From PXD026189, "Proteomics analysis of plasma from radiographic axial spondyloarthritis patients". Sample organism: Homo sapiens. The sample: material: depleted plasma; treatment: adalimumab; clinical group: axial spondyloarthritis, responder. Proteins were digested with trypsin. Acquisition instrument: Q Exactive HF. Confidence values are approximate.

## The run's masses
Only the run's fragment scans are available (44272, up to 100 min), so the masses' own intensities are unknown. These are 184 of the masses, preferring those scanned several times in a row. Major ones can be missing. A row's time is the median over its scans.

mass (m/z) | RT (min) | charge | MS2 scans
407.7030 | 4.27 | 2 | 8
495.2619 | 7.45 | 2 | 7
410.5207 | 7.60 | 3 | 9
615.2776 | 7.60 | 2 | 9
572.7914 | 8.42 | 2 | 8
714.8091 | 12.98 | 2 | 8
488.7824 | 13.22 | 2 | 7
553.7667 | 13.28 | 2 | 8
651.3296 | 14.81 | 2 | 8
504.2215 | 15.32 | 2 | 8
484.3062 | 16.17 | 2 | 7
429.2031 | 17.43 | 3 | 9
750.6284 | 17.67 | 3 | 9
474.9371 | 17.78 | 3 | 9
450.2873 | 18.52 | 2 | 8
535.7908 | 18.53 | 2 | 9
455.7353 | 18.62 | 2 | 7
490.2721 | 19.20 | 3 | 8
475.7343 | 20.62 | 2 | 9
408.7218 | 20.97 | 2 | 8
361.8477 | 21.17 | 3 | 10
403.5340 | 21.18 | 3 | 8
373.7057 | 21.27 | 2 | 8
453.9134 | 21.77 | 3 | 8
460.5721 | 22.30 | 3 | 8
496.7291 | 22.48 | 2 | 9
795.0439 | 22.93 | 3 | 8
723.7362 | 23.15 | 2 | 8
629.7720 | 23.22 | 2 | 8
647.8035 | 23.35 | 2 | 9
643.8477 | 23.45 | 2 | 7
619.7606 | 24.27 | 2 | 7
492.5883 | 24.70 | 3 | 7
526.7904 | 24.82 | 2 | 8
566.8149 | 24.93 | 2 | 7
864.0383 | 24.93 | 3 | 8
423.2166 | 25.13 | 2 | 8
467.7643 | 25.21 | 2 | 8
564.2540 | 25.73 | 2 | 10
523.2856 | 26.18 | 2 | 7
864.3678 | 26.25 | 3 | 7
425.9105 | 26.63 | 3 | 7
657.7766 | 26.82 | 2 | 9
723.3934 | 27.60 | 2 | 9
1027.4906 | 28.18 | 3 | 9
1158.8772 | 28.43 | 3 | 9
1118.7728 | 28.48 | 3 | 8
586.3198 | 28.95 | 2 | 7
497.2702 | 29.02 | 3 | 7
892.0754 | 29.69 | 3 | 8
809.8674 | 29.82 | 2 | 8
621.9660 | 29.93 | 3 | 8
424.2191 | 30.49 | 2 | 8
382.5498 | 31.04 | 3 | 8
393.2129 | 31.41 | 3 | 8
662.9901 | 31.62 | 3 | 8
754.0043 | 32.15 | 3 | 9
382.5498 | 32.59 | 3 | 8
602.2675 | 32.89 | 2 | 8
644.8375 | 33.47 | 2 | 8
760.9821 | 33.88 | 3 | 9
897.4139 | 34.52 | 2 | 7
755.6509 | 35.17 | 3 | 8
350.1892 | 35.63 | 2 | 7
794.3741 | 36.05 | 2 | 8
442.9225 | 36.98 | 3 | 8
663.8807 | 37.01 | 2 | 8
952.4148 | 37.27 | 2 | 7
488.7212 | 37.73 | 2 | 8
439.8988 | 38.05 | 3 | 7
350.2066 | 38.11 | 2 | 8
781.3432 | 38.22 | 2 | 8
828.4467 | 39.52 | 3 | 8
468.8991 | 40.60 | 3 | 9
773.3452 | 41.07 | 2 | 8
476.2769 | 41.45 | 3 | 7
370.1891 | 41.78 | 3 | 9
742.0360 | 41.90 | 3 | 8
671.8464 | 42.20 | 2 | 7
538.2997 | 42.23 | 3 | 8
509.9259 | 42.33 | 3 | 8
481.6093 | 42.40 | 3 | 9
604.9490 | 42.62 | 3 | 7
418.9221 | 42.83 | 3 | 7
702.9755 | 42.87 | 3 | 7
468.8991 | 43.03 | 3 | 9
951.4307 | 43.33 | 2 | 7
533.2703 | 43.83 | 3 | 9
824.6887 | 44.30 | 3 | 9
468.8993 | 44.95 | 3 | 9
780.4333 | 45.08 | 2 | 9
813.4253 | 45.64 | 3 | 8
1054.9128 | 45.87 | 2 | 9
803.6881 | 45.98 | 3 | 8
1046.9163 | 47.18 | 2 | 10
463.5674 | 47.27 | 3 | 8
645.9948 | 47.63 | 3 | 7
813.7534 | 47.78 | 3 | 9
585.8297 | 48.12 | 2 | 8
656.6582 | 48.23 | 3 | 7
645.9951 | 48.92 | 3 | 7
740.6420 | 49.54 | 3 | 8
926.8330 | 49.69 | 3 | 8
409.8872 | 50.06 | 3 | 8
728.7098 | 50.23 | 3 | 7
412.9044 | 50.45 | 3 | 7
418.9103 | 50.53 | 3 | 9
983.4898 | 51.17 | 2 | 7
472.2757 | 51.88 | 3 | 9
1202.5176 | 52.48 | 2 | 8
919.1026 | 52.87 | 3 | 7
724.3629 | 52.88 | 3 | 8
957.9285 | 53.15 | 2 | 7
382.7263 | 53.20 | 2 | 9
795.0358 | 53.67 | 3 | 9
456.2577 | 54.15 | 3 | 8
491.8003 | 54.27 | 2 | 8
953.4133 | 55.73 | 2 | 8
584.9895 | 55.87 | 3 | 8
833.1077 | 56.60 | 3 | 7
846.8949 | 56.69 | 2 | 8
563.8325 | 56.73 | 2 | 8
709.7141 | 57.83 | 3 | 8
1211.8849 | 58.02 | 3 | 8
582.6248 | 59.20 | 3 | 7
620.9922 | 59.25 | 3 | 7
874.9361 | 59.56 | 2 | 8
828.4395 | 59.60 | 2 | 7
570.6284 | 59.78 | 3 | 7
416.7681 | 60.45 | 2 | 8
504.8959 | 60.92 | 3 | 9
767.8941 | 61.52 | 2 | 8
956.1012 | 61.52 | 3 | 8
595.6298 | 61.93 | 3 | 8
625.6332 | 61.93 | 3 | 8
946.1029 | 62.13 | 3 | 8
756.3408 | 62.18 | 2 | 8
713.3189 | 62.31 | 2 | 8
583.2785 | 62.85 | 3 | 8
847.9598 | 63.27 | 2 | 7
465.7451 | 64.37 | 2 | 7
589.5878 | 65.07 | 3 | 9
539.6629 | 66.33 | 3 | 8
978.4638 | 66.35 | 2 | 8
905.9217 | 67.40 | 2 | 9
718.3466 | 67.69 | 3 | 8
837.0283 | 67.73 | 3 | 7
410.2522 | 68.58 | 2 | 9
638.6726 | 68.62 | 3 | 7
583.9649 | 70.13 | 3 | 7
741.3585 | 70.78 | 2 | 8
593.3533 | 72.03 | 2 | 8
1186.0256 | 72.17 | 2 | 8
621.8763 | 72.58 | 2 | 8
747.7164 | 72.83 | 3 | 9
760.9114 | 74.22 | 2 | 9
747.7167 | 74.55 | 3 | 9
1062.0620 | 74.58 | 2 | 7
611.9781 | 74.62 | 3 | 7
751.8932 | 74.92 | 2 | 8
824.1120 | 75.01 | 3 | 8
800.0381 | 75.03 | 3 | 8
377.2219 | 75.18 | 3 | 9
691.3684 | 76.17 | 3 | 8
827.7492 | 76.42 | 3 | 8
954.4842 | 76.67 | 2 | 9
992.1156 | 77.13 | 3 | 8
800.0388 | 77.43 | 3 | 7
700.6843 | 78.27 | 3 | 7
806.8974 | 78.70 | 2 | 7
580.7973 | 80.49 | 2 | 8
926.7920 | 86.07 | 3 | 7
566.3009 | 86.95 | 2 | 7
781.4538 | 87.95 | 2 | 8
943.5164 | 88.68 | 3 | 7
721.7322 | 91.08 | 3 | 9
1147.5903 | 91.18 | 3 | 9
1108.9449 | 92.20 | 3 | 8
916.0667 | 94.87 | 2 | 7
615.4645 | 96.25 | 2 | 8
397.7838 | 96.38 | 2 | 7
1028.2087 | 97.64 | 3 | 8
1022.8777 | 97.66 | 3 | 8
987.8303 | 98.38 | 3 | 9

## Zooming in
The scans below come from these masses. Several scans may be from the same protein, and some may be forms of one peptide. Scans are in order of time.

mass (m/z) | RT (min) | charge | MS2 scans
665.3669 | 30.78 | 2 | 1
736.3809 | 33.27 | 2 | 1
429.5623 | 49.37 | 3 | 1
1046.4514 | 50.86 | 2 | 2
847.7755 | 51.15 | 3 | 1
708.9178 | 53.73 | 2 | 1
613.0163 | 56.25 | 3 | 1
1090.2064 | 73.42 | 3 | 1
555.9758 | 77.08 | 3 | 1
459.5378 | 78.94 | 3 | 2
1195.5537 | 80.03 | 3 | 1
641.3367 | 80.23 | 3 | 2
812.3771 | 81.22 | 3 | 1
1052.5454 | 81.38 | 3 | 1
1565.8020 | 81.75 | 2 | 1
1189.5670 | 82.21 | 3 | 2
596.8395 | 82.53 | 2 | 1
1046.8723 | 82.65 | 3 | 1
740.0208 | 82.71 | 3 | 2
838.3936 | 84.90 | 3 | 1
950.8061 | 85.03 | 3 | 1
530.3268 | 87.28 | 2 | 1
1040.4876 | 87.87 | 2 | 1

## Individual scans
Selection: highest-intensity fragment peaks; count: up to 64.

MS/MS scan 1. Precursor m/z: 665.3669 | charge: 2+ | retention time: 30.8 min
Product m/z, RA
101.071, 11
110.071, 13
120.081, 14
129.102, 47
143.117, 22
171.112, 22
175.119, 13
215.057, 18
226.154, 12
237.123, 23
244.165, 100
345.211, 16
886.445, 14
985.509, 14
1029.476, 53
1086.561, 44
Ions assigned: y2 = 244.165; y3 = 345.211; b8 = 886.445; b9 = 985.509; b10 = 1086.561; y1-H2O = 129.102; y2-H2O = 226.154; int AV-CO = 143.117; int AV = 171.112; imm. Q = 101.071
Candidate: GRQTVSWAVTPK [highly likely, 90%]
Source protein: Alpha-2-macroglobulin (A2M, P01023)

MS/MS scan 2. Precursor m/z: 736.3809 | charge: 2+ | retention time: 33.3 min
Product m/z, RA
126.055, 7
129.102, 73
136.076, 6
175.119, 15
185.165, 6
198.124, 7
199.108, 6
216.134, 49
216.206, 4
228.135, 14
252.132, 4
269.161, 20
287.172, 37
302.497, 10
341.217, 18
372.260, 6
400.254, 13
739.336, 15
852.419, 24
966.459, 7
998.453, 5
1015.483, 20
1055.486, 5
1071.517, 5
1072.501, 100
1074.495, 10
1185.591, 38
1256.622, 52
Ions assigned: y1 = 175.119; y6 = 739.336; y7 = 852.419; y8 = 1015.483; y9 = 1072.501; y10 = 1185.591; y11 = 1256.622; b2 = 216.134; b3 = 287.172; b4 = 400.254; y8-NH3 = 998.453; y9-NH3 = 1055.486; b2-H2O = 198.124; b2-NH3 = 199.108; b3-H2O = 269.161; a4 = 372.260; int LN = 228.135; imm. Y = 136.076
Candidate: SKAIGYLNTGYQ[Deamidated]R [more likely than not, 75%]; alternatively SKAIGYLN[Deamidated]TGYQR [less likely, 20%]
Source protein: Alpha-2-macroglobulin (A2M, P01023)

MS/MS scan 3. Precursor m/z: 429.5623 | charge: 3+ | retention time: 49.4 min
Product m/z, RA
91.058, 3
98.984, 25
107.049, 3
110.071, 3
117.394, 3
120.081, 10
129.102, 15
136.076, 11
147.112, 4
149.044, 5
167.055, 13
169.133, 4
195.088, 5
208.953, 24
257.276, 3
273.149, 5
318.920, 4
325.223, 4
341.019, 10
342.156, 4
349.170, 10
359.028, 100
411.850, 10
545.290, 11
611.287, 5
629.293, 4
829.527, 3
Ions assigned: y3 = 349.170; y5 = 545.290; y5^2 = 273.149; b2 = 195.088; b3 = 342.156; b6 = 629.293; b6-H2O = 611.287; imm. H = 110.071; imm. F = 120.081
Candidate: GHFSISIPVKSD [highly likely, 85%]
Source protein: Alpha-2-macroglobulin (A2M, P01023)

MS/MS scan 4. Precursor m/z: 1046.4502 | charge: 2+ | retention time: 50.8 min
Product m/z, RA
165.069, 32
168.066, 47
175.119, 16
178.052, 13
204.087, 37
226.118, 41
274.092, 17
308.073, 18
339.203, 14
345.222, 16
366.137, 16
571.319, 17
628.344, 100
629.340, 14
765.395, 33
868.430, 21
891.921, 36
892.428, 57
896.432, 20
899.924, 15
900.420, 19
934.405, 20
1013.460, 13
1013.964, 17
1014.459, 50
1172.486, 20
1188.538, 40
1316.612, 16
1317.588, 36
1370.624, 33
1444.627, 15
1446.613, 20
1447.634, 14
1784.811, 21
Ions assigned: y1 = 175.119; y3 = 345.222; y5 = 571.319; y6 = 628.344; y7 = 765.395; y8 = 896.432; y10 = 1188.538; y11 = 1317.588; y12 = 1446.613; y15 = 1784.811; b2 = 308.073; int PQL = 339.203
Candidate: M[Oxidation]C[Carbamidomethyl]PQLQ[Deamidated]Q[Deamidated]YEMHGPEGLR [highly likely, 90%]; alternatively M[Oxidation]C[Carbamidomethyl]PQ[Deamidated]LQQ[Deamidated]YEMHGPEGLR [less likely, 5%]
Source protein: Alpha-2-macroglobulin (A2M, P01023)

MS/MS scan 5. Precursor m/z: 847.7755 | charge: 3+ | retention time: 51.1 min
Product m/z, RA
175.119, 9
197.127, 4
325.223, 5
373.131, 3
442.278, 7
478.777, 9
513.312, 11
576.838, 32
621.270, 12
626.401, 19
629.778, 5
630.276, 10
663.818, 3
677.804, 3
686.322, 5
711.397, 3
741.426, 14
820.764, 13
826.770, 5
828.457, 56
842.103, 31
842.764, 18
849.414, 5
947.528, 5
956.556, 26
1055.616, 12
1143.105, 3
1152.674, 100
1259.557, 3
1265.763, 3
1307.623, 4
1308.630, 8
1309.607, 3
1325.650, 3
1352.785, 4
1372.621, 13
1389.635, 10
Ions assigned: y1 = 175.119; y4 = 442.278; y5 = 513.312; y6 = 626.401; y7 = 741.426; y8 = 828.457; y9 = 956.556; y9^2 = 478.777; y10 = 1055.616; y11 = 1152.674; y11^2 = 576.838; y12 = 1265.763; y13 = 1352.785; y18^2 = 947.528; b3 = 373.131; b12 = 1389.635; b11-NH3 = 1259.557; b11-H2O^2 = 629.778; b11-NH3^2 = 630.276; b12-CH4SO = 1325.650; b12-NH3 = 1372.621; b12-H2O^2 = 686.322; p-NH3^3 = 842.103; int PV = 197.127; int PVK = 325.223
Candidate: QEDM[Oxidation]KGHFSISIPVKSDIAPVAR [almost certain, 99%]
Source protein: Alpha-2-macroglobulin (A2M, P01023)

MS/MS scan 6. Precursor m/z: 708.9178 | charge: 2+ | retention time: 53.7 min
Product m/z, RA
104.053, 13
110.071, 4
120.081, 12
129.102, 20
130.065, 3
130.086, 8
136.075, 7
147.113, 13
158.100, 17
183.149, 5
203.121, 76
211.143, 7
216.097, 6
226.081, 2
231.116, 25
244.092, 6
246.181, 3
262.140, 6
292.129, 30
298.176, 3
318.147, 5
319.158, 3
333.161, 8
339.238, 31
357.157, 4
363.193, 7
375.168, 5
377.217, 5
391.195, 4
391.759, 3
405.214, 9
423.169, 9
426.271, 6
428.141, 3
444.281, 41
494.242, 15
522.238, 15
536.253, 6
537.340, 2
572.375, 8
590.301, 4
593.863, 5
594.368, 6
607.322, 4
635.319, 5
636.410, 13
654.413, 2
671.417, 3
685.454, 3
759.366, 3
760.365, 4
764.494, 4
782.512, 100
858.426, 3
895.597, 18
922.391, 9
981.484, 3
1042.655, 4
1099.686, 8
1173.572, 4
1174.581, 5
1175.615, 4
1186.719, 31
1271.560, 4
Ions assigned: y1 = 147.113; y2 = 246.181; y4 = 444.281; y5 = 572.375; y6 = 685.454; y7 = 782.512; y7^2 = 391.759; y8 = 895.597; y9 = 1042.655; y10 = 1099.686; y11 = 1186.719; y11^2 = 593.863; b2 = 231.116; b3 = 318.147; b4 = 375.168; b5 = 522.238; b6 = 635.319; y1-H2O = 129.102; y1-NH3 = 130.086; y4-H2O = 426.271; b4-H2O = 357.157; a2 = 203.121; a5 = 494.242; a6 = 607.322; int IP-CO = 183.149; int IP = 211.143; int SGF = 292.129; int PTV = 298.176; int PLK = 339.238; int VSGF = 391.195; int SGFI = 405.214; int PLKPT = 537.340; int PLKPTV = 636.410; imm. M = 104.053; imm. F = 120.081; y11^2 M+1 = 594.368
Candidate: MVSGFIPLKPTVK [almost certain, 99%]
Source protein: Alpha-2-macroglobulin (A2M, P01023) (or a close relative)

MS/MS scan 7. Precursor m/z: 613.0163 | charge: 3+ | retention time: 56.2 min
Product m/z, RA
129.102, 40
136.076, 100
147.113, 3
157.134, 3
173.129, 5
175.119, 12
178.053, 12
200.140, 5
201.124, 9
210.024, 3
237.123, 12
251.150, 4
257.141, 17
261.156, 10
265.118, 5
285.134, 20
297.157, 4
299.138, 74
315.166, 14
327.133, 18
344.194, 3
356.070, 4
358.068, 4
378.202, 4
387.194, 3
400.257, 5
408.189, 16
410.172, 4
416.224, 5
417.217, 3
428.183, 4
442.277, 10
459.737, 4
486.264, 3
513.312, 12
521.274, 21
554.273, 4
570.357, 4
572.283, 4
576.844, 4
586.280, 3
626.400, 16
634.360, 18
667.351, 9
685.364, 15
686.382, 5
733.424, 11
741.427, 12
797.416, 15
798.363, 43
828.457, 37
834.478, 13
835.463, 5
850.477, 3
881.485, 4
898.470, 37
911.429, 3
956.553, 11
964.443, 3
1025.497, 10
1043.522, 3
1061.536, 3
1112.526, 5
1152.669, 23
Relative to scan 5, this peptide measures about 704.28 Da lighter. The peaks in common include that scan's y4, y5, y6, y7, y8, y9, y11 and y11^2. Shifted by that mass: that scan's b12 to 685.364 (b6 here).
Ions assigned: y1 = 175.119; y4 = 442.277; y5 = 513.312; y6 = 626.400; y7 = 741.427; y8 = 828.457; y9 = 956.553; y11 = 1152.669; y11^2 = 576.844; y16^2 = 850.477; b2 = 285.134; b5 = 572.283; b6 = 685.364; b8 = 881.485; b5-H2O = 554.273; b6-H2O = 667.351; a2 = 257.141
Candidate: HFSISIPVKSDIAPVAR [almost certain, 99%]
Source protein: Alpha-2-macroglobulin (A2M, P01023)

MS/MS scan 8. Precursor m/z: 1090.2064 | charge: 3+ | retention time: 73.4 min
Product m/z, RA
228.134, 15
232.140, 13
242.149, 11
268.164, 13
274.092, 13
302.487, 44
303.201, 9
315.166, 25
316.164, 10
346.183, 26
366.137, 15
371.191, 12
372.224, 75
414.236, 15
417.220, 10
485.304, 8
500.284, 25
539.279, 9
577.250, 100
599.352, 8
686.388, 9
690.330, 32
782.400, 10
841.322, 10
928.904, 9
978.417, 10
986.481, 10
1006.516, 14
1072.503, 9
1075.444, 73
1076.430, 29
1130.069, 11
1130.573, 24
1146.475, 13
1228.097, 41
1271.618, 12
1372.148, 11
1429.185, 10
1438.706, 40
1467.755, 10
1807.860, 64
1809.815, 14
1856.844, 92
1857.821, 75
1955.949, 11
Ions assigned: y2 = 232.140; y3 = 346.183; y4 = 417.220; y5 = 577.250; y6 = 690.330; y7 = 841.322; y9 = 1075.444; y10 = 1146.475; y16 = 1856.844; y22^2 = 1228.097; y23^2 = 1271.618; b4 = 414.236; b3-H2O = 268.164; int VQ = 228.134; int QL = 242.149; int SVQ = 315.166; int PAF = 316.164; int QLE = 371.191; int PAFLA = 500.284; int PAFLAV = 599.352
Candidate: VSVQLEASPAFLAVPVEKEQAPHC[Trioxidation]IC[Carbamidomethyl]ANGR [about even, 40%]
Source protein: Alpha-2-macroglobulin (A2M, P01023), if the peptide is right

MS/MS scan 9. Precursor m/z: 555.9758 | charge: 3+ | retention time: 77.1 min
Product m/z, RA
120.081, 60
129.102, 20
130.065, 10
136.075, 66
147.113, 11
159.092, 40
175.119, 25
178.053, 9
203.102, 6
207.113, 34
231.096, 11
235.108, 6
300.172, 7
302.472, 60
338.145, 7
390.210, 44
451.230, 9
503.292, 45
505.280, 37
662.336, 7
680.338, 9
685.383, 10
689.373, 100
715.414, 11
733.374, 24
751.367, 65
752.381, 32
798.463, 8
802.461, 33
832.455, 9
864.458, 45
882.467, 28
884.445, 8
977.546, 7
Ions assigned: y1 = 175.119; y3 = 390.210; y4 = 503.292; y5 = 689.373; y6 = 802.461; b3 = 338.145; b4 = 451.230; b6 = 680.338; b7 = 751.367; b8 = 864.458; b9 = 977.546; b6-H2O = 662.336; b7-H2O = 733.374; int IW = 300.172; imm. W = 159.092
Candidate: EAHITQALIWLSQR [almost certain, 99%]
Source protein: Alpha-2-macroglobulin (A2M, P01023)

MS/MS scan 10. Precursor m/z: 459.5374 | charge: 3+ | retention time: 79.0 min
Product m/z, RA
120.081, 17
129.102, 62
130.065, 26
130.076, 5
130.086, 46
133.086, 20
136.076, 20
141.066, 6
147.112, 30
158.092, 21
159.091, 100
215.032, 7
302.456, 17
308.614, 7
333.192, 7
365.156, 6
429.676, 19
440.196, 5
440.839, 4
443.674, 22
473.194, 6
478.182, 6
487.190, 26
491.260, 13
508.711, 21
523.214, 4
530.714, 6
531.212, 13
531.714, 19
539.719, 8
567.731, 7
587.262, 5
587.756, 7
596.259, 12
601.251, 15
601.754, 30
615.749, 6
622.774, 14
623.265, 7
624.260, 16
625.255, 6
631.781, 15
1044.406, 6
Ions assigned: y1 = 147.112; y2 = 333.192; y4 = 491.260; y8^2 = 539.719; y9^2 = 596.259; y10^2 = 631.781; b9 = 1044.406; y1-H2O = 129.102; y1-NH3 = 130.086; y8-H2O^2 = 530.714; y8-NH3^2 = 531.212; y9-H2O^2 = 587.262; y9-NH3^2 = 587.756; y10-H2O^2 = 622.774; y10-NH3^2 = 623.265; a2 = 158.092; imm. F = 120.081; imm. W = 159.091
Candidate: NALFC[Carbamidomethyl]LESAWK with a calcium ion in place of two protons (+37.947 Da) (unlocalised) [highly likely, 90%]
Source protein: Alpha-2-macroglobulin (A2M, P01023)

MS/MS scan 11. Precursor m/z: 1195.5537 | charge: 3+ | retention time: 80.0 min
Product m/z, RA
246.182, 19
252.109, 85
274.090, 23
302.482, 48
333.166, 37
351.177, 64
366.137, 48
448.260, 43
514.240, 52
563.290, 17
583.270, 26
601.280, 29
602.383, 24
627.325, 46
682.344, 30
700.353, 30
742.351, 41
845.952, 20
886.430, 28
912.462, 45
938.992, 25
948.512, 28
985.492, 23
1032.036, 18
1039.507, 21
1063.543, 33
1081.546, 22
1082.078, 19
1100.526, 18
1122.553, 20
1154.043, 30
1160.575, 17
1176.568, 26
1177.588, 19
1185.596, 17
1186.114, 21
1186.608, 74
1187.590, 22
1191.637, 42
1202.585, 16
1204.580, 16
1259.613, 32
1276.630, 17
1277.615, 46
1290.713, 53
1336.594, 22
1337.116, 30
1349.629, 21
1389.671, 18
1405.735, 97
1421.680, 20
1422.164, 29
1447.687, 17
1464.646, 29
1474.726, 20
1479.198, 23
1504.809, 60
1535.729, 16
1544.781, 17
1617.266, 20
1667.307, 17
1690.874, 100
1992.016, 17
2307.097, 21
Ions assigned: y4 = 448.260; y5 = 563.290; y9 = 1039.507; y10 = 1202.585; y11 = 1349.629; y12 = 1464.646; y20 = 2307.097; y20^2 = 1154.043; y23^2 = 1336.594; y25^2 = 1421.680; y26^2 = 1479.198; y27^2 = 1535.729; y28^2 = 1617.266; b2 = 252.109; b3 = 351.177; b4 = 514.240; b5 = 627.325; b6 = 742.351; b8 = 912.462; b10 = 1176.568; b11 = 1277.615; y25-CH4SO^2 = 1389.671; b3-H2O = 333.166; b11-H2O = 1259.613
Candidate: HNVYIN[Deamidated]GITYTPVSSTNEKDM[Oxidation]YSFLEDMGLK selected as M+1 [more likely than not, 80%]; alternatively HNVYIN[Deamidated]GITYTPVSSTN[Deamidated]EKDM[Oxidation]YSFLEDMGLK [less likely, 10%]
Source protein: Alpha-2-macroglobulin (A2M, P01023)

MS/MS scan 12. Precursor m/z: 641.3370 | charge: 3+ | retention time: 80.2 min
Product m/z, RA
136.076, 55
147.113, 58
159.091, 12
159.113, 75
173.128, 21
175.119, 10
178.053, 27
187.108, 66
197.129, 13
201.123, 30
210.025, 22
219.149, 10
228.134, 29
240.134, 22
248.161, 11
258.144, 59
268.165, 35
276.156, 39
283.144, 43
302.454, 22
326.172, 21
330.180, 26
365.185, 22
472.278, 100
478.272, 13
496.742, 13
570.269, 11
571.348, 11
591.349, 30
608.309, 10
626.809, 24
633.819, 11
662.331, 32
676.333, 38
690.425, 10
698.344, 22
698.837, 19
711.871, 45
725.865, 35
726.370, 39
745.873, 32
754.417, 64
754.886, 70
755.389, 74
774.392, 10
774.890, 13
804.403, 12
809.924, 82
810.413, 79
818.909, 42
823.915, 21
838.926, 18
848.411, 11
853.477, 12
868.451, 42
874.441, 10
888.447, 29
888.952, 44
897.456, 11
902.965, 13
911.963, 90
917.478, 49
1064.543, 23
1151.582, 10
Ions assigned: y1 = 147.113; y2 = 276.156; y4 = 472.278; y5 = 571.348; y13^2 = 698.344; y14^2 = 754.886; y15^2 = 818.909; y16^2 = 868.451; y17^2 = 911.963; y17^3 = 608.309; b2 = 187.108; y2-H2O = 258.144; y14-H2O^2 = 745.873; y15-NH3^2 = 810.413; y17-H2O^2 = 902.965; b3-H2O = 268.165; a2 = 159.113; int VP = 197.129; int VQ = 228.134; int PVE = 326.172; y14^2 M+1 = 755.389
Candidate: VSVQLEASPAFLAVPVEK plus a calcium ion in place of two protons (+37.947 Da), site not determined [highly likely, 90%]
Source protein: Alpha-2-macroglobulin (A2M, P01023)

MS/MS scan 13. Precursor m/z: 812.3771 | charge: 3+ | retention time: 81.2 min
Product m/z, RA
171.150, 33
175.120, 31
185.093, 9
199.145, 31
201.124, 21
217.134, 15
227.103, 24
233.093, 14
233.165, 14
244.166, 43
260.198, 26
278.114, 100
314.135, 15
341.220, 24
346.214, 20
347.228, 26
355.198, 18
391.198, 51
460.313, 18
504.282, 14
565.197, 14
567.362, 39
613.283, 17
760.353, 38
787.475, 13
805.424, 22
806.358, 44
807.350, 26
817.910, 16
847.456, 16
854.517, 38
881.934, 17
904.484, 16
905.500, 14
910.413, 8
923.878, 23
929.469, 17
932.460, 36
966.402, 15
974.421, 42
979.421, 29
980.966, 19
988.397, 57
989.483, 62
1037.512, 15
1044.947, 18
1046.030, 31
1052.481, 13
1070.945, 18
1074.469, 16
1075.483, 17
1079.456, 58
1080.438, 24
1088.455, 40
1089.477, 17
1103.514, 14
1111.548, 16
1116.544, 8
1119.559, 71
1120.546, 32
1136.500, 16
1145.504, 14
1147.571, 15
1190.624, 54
Ions assigned: y2 = 260.198; y3 = 347.228; y4 = 460.313; y7 = 805.424; y8 = 904.484; y19^2 = 1052.481; b3-H2O = 314.135; p-H2O^3 = 806.358
Candidate: ETTFNSLLC[Carbamidomethyl]PSGGEVSEELSLK and a potassium ion in place of a proton (+37.956 Da), position not fixed by the fragments [about even, 40%]
Source protein: Alpha-2-macroglobulin (A2M, P01023), if the peptide is right

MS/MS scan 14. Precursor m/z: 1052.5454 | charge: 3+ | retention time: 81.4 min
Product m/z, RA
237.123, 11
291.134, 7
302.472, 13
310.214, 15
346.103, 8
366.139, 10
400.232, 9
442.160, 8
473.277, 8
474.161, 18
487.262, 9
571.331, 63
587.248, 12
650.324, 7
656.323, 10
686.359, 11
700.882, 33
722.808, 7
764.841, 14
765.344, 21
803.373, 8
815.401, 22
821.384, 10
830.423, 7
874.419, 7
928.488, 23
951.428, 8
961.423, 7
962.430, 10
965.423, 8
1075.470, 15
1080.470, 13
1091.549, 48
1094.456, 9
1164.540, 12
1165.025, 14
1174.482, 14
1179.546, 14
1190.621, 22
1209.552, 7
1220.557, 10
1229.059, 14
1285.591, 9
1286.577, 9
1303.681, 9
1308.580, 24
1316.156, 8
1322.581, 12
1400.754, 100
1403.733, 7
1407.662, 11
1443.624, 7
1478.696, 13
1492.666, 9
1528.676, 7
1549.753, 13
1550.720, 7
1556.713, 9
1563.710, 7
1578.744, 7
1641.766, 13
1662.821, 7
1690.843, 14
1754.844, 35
Ions assigned: y5 = 571.331; y6 = 686.359; y7 = 815.401; y8 = 928.488; y9 = 1091.549; y10 = 1190.621; y12 = 1400.754; y12^2 = 700.882; b11 = 1285.591; b13 = 1528.676; b13^2 = 764.841; b14 = 1641.766; b14^2 = 821.384; b15 = 1754.844; b15-CH4SO = 1690.843; int PLV = 310.214; int PLVY = 473.277; b13^2 M+1 = 765.344
Candidate: VVSM[Oxidation]DENFHPLNELIPLVYIQ[Deamidated]DPKGNR selected as M+1 [highly likely, 90%]
Source protein: Alpha-2-macroglobulin (A2M, P01023)

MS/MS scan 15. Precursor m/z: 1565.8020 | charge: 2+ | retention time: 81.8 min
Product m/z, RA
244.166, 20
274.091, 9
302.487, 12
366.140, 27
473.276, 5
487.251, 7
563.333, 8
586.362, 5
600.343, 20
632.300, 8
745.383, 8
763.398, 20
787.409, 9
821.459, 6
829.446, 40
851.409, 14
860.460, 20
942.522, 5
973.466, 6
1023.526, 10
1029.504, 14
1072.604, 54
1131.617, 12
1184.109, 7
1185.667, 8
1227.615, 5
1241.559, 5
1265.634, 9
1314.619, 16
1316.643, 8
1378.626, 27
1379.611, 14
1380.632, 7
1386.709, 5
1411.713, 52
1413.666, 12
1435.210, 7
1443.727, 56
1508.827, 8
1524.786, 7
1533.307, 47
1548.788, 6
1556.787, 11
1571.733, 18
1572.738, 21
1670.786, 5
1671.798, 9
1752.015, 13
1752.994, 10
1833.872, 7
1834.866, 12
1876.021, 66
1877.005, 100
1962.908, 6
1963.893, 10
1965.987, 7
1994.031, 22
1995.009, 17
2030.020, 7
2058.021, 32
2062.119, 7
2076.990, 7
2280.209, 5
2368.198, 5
Ions assigned: y2 = 244.166; y4 = 487.251; y5 = 600.343; y6 = 763.398; y9 = 1072.604; y15 = 1752.015; b7 = 851.409; b10 = 1241.559; b11 = 1378.626; b17 = 2058.021; b17^2 = 1029.504; b20^2 = 1184.109; b21^2 = 1265.634; b24^2 = 1443.727; y6-H2O = 745.383; b7-CH4SO = 787.409; b11-CH4SO = 1314.619; b13-NH3 = 1571.733; b24-NH3^2 = 1435.210; a17 = 2030.020; p-CH4SO^2 = 1533.307; p-NH3^2 = 1556.787; int PLVY = 473.276; int PLVYI = 586.362; b13-NH3 M+1 = 1572.738
Candidate: FRVVSM[Oxidation]DENFHPLNELIPLVYIQDPK selected as M+1 [highly likely, 90%]
Source protein: Alpha-2-macroglobulin (A2M, P01023)

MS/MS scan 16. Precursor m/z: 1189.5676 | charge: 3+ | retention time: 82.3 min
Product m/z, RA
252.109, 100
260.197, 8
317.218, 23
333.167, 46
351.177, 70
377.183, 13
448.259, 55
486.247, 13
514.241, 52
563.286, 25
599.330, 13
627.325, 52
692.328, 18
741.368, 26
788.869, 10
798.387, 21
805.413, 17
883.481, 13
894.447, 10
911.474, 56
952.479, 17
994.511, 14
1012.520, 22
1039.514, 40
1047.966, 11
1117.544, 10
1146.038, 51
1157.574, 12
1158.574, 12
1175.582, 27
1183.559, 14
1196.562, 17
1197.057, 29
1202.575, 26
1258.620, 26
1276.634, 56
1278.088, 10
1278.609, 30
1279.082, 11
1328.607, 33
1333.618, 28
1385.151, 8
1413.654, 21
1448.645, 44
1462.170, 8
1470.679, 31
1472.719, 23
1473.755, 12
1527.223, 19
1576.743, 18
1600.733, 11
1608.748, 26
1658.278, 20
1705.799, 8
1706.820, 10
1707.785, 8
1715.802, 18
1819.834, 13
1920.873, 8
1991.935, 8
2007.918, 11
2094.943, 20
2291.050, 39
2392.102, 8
Ions assigned: y2 = 260.197; y3 = 317.218; y4 = 448.259; y5 = 563.286; y6 = 692.328; y7 = 805.413; y8 = 952.479; y9 = 1039.514; y10 = 1202.575; y11 = 1333.618; y12 = 1448.645; y13 = 1576.743; y13^2 = 788.869; y15 = 1819.834; y16 = 1920.873; y17 = 2007.918; y18 = 2094.943; y18^2 = 1047.966; y20 = 2291.050; y20^2 = 1146.038; y21 = 2392.102; y21^2 = 1196.562; y22^2 = 1278.088; y23^2 = 1328.607; y24^2 = 1385.151; y25^2 = 1413.654; y26^2 = 1470.679; y27^2 = 1527.223; y28^2 = 1608.748; y29^2 = 1658.278; b2 = 252.109; b3 = 351.177; b4 = 514.241; b5 = 627.325; b6 = 741.368; b7 = 798.387; b8 = 911.474; b9 = 1012.520; b10 = 1175.582; b11 = 1276.634; b20^2 = 1117.544; y26-NH3^2 = 1462.170; b3-H2O = 333.167; b8-NH3 = 894.447; b9-H2O = 994.511; b10-H2O = 1157.574; b11-H2O = 1258.620; a4 = 486.247; a5 = 599.330; a8 = 883.481; p-H2O^3 = 1183.559; int NVY = 377.183; b10-H2O M+1 = 1158.574; y21^2 M+1 = 1197.057
Candidate: HNVYINGITYTPVSSTNEKDMYSFLEDMGLK [almost certain, 99%]
Source protein: Alpha-2-macroglobulin (A2M, P01023)

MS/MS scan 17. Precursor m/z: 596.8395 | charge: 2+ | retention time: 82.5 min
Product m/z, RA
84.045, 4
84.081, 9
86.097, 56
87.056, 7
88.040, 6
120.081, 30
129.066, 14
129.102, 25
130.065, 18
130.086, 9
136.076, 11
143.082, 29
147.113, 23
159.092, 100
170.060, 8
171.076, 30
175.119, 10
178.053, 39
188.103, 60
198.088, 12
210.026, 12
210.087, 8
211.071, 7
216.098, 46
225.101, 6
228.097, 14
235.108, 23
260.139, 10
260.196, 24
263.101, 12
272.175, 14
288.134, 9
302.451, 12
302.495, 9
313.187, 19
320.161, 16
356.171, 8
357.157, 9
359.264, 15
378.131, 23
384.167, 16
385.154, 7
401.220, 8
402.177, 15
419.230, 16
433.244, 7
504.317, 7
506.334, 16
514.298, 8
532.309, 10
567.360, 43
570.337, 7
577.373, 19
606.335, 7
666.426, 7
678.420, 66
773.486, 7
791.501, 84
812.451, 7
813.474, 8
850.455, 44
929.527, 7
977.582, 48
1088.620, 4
Ions assigned: y1 = 147.113; y2 = 260.196; y3 = 359.264; y4 = 506.334; y5 = 577.373; y6 = 678.420; y7 = 791.501; y8 = 977.582; b2 = 216.098; b3 = 402.177; y1-H2O = 129.102; y1-NH3 = 130.086; y7-H2O = 773.486; b2-H2O = 198.088; b3-H2O = 384.167; b3-NH3 = 385.154; a1 = 87.056; a2 = 188.103; int TW-CO = 260.139; int TW = 288.134; int TAF = 320.161; int TWL = 401.220; int TAFV = 419.230; int LTAF = 433.244; imm. K-NH3 = 84.081; imm. L/I = 86.097; imm. F = 120.081; imm. W = 159.092
Candidate: NTWLTAFVLK [almost certain, 99%]
Source protein: Alpha-2-macroglobulin (A2M, P01023) (or a close relative)

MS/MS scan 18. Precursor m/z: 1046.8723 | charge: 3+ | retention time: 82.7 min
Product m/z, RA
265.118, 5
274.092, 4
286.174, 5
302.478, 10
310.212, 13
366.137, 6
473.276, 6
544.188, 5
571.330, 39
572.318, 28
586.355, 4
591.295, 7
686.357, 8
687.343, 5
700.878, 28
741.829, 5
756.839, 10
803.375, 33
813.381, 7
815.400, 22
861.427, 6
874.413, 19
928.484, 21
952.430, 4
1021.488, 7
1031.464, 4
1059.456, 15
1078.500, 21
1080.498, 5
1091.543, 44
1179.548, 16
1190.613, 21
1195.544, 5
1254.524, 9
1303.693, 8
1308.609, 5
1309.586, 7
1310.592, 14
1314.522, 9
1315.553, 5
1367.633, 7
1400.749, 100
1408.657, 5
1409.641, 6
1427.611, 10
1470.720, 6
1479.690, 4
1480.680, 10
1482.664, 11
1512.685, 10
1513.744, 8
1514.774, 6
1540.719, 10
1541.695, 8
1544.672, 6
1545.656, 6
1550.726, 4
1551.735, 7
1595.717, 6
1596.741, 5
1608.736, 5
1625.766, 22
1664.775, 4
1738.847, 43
Ions assigned: y5 = 571.330; y6 = 686.357; y7 = 815.400; y8 = 928.484; y9 = 1091.543; y10 = 1190.613; y11 = 1303.693; y12 = 1400.749; y12^2 = 700.878; y25^2 = 1470.720; b3 = 286.174; b9 = 1059.456; b13 = 1512.685; b13^2 = 756.839; b14 = 1625.766; b14^2 = 813.381; b15 = 1738.847; b14-NH3 = 1608.736; a9 = 1031.464; int PLV = 310.212; int PLVY = 473.276; int PLVYI = 586.355
Candidate: VVSMDENFHPLNELIPLVYIQ[Deamidated]DPKGNR [highly likely, 85%]; alternatively VVSMDENFHPLNELIPLVYIQDPKGN[Deamidated]R [less likely, 5%]
Source protein: Alpha-2-macroglobulin (A2M, P01023)

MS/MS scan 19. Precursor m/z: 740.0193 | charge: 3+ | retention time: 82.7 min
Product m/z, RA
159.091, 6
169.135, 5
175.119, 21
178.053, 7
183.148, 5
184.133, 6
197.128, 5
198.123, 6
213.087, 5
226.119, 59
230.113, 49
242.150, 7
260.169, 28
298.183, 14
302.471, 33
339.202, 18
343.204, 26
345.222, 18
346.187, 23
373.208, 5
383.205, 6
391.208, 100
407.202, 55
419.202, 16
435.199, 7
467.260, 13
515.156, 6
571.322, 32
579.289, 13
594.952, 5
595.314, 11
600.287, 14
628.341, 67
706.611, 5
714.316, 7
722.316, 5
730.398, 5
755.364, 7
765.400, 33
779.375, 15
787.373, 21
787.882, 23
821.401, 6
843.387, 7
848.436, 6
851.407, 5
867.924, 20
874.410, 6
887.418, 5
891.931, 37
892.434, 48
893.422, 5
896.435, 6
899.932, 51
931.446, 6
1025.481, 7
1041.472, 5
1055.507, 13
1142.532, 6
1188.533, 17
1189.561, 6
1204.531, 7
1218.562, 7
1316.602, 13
Compared with scan 4, the neutral mass is about 126.15 Da heavier. The peaks in common include scan 4's y1, y3, y5, y6, y7, y8 and y10.
Ions assigned: y1 = 175.119; y3 = 345.222; y5 = 571.322; y6 = 628.341; y7 = 765.400; y7^2 = 383.205; y8 = 896.435; y9 = 1025.481; y10 = 1188.533; y11 = 1316.602; y13^2 = 779.375; y15^2 = 891.931; y12-NH3^2 = 714.316; int PQL = 339.202; int PQLQ = 467.260; int PQLQQ = 595.314; y15^2 M+1 = 892.434
Candidate: KM[Oxidation]C[Carbamidomethyl]PQLQQYEMHGPEGLR [highly likely, 85%]
Source protein: Alpha-2-macroglobulin (A2M, P01023)

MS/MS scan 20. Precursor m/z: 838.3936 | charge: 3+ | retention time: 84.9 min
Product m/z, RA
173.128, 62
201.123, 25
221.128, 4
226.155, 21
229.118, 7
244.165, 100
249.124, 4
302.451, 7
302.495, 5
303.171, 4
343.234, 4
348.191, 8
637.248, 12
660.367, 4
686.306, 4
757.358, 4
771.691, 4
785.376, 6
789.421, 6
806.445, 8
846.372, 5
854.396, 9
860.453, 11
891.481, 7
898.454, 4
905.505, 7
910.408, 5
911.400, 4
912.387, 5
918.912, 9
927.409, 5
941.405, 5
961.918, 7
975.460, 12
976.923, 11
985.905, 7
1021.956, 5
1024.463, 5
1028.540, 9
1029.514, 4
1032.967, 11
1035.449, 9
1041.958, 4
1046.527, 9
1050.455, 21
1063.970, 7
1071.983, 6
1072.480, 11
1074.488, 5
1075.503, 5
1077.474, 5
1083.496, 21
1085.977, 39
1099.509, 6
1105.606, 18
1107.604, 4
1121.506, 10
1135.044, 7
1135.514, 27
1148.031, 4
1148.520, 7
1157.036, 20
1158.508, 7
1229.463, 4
Ions assigned: y2 = 244.165; y3 = 343.234; y8 = 891.481; y9 = 1028.540; y15^2 = 854.396; y16^2 = 918.912; y17^2 = 975.460; y18^2 = 1032.967; y19^2 = 1083.496; y20^2 = 1157.036; y20^3 = 771.691; b2 = 201.123; b3 = 348.191; b16^2 = 941.405; b17^2 = 976.923; b18^2 = 1050.455; b19^2 = 1085.977; b20^2 = 1135.514; y2-H2O = 226.155; y16-NH3^2 = 910.408; y18-NH3^2 = 1024.463; y19-H2O^2 = 1074.488; y20-H2O^2 = 1148.031; y20-NH3^2 = 1148.520; a2 = 173.128; int FT-CO = 221.128; int DL = 229.118; int FT = 249.124
Candidate: SLFTDLEAENDVLHC[Carbamidomethyl]VAFAVPK with a calcium ion in place of two protons (+37.947 Da) (unlocalised) [highly likely, 90%]
Source protein: Alpha-2-macroglobulin (A2M, P01023)

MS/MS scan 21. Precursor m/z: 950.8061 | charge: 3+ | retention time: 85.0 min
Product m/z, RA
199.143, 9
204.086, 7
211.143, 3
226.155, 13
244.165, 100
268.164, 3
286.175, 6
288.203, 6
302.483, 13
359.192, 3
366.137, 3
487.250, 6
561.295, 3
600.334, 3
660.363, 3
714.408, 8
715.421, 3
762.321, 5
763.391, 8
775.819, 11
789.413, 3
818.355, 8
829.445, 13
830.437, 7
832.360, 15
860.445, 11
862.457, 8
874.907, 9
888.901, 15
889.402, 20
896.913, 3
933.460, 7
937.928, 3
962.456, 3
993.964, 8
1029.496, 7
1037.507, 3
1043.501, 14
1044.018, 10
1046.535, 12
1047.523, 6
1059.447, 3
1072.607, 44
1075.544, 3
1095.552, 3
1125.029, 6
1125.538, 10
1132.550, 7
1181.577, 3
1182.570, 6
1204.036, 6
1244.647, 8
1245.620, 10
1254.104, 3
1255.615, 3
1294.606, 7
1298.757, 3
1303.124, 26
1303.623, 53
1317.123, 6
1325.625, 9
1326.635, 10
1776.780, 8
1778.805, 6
Ions assigned: y2 = 244.165; y3 = 359.192; y4 = 487.250; y5 = 600.334; y6 = 763.391; y7 = 862.457; y9 = 1072.607; y11 = 1298.757; y12^2 = 714.408; y22^2 = 1326.635; b2 = 199.143; b3 = 286.175; b15 = 1778.805; b20^2 = 1182.570; y2-H2O = 226.155; b3-H2O = 268.164
Candidate: VVSM[Oxidation]DENFHPLNELIPLVYIQDPK and an aluminium ion in place of three protons (+23.958 Da), position not fixed by the fragments [less likely, 35%]
Source protein: Alpha-2-macroglobulin (A2M, P01023), if the peptide is right

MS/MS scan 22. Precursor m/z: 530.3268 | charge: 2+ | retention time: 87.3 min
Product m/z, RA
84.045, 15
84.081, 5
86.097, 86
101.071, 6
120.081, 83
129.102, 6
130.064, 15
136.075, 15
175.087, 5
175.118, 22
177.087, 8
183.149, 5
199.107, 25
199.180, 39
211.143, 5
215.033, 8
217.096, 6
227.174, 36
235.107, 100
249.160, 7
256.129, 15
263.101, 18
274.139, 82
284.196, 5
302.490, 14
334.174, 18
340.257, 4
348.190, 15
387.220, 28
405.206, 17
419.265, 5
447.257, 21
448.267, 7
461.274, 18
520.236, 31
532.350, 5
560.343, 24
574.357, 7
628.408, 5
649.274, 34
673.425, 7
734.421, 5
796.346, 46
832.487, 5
Ions assigned: y2 = 177.087; y3 = 274.139; y4 = 387.220; b2 = 227.174; b3 = 340.257; b5 = 574.357; b6 = 673.425; y3-H2O = 256.129; a2 = 199.180; int AVL = 284.196; int YAV = 334.174; int IYA = 348.190; int IYAV = 447.257; int LIYA = 461.274; imm. L/I = 86.097; imm. Y = 136.075
Candidate: LLIYAVLPTG [almost certain, 99%]
Source protein: Alpha-2-macroglobulin (A2M, P01023)

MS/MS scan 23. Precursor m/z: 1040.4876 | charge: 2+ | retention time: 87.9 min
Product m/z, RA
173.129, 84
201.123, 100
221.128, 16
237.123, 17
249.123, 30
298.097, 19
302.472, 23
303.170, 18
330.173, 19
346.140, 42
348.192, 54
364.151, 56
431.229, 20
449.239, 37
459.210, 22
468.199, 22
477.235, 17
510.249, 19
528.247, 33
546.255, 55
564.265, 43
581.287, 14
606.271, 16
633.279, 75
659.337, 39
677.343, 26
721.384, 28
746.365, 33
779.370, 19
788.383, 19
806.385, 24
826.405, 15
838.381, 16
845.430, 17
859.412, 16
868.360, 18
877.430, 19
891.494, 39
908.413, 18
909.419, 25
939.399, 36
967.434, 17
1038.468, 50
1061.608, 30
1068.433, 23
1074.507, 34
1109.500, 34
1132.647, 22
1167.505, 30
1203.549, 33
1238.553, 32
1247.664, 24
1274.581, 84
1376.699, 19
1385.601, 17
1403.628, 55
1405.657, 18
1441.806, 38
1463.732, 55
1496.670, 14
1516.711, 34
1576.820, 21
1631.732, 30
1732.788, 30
Ions assigned: y2 = 237.123; y5 = 633.279; y6 = 746.365; y7 = 845.430; y9 = 1074.507; y10 = 1203.549; y11 = 1274.581; y12 = 1403.628; y13 = 1516.711; y14 = 1631.732; y15 = 1732.788; b2 = 201.123; b3 = 348.192; b4 = 449.239; b5 = 564.265; b6 = 677.343; b7 = 806.385; b8 = 877.430; y12-H2O = 1385.601; b4-H2O = 431.229; b5-H2O = 546.255; b6-H2O = 659.337; b7-H2O = 788.383; b8-H2O = 859.412; a2 = 173.129; int FT-CO = 221.128; int FT = 249.123; int HC[Carbamidomethyl] = 298.097; int FTD-H2O = 346.140; int FTD = 364.151; int TDLE = 459.210; int HC[Carbamidomethyl]VA = 468.199; int LFTD = 477.235; int VLHC[Carbamidomethyl] = 510.249
Candidate: SLFTDLEAENDVLHC[Carbamidomethyl]VAF [almost certain, 99%]
Source protein: Alpha-2-macroglobulin (A2M, P01023)

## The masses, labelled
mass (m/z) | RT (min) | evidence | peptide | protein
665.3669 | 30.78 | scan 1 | GRQTVSWAVTPK | A2M
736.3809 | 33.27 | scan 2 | SKAIGYLNTGYQ[Deamidated]R (site uncertain) | A2M
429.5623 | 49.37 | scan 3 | GHFSISIPVKSD | A2M
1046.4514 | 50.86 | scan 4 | M[Oxidation]C[Carbamidomethyl]PQLQ[Deamidated]Q[Deamidated]YEMHGPEGLR (site uncertain) | A2M
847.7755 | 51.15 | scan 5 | QEDM[Oxidation]KGHFSISIPVKSDIAPVAR | A2M
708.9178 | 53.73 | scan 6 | MVSGFIPLKPTVK | A2M (or a close relative)
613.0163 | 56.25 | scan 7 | HFSISIPVKSDIAPVAR | A2M
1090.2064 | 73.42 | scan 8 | VSVQLEASPAFLAVPVEKEQAPHC[Trioxidation]IC[Carbamidomethyl]ANGR (only a guess) | A2M, if the peptide is right
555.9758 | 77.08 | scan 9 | EAHITQALIWLSQR | A2M
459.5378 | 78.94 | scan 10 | NALFC[Carbamidomethyl]LESAWK with a calcium ion in place of two protons (+37.947 Da); the site is not settled | A2M
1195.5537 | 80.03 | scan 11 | HNVYIN[Deamidated]GITYTPVSSTNEKDM[Oxidation]YSFLEDMGLK selected as M+1 (uncertain) | A2M
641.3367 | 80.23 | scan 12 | VSVQLEASPAFLAVPVEK with a calcium ion in place of two protons (+37.947 Da) (unlocalised) | A2M
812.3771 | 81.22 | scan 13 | ETTFNSLLC[Carbamidomethyl]PSGGEVSEELSLK, carrying a potassium ion in place of a proton (+37.956 Da) at an undetermined site (only a guess) | A2M, if the peptide is right
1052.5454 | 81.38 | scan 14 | VVSM[Oxidation]DENFHPLNELIPLVYIQ[Deamidated]DPKGNR selected as M+1 | A2M
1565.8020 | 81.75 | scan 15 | FRVVSM[Oxidation]DENFHPLNELIPLVYIQDPK selected as M+1 | A2M
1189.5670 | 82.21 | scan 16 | HNVYINGITYTPVSSTNEKDMYSFLEDMGLK | A2M
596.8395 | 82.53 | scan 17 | NTWLTAFVLK | A2M (or a close relative)
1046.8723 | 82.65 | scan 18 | VVSMDENFHPLNELIPLVYIQ[Deamidated]DPKGNR (site uncertain) | A2M
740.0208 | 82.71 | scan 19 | KM[Oxidation]C[Carbamidomethyl]PQLQQYEMHGPEGLR | A2M
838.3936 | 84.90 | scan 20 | SLFTDLEAENDVLHC[Carbamidomethyl]VAFAVPK, carrying a calcium ion in place of two protons (+37.947 Da) at an undetermined site | A2M
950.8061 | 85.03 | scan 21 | VVSM[Oxidation]DENFHPLNELIPLVYIQDPK, carrying an aluminium ion in place of three protons (+23.958 Da) at an undetermined site (only a guess) | A2M, if the peptide is right
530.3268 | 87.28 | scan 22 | LLIYAVLPTG | A2M
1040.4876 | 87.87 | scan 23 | SLFTDLEAENDVLHC[Carbamidomethyl]VAF | A2M

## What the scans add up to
- Scans 1, 2, 3, 4, 5, 6, 7, 9, 10, 11, 12, 14, 15, 16, 17, 18, 19, 20, 22 and 23: 18 peptides of Alpha-2-macroglobulin (A2M, P01023). These scans cover residues 72-93, 146-174, 517-549, 646-676, 687-704, 824-841, 852-863, 1002-1014, 1038-1047, 1060-1073, 1123-1133 and 1385-1397 of its 1474 residues. 2 of the peptides could also come from a close relative. Scans 8, 13 and 21 may belong here too.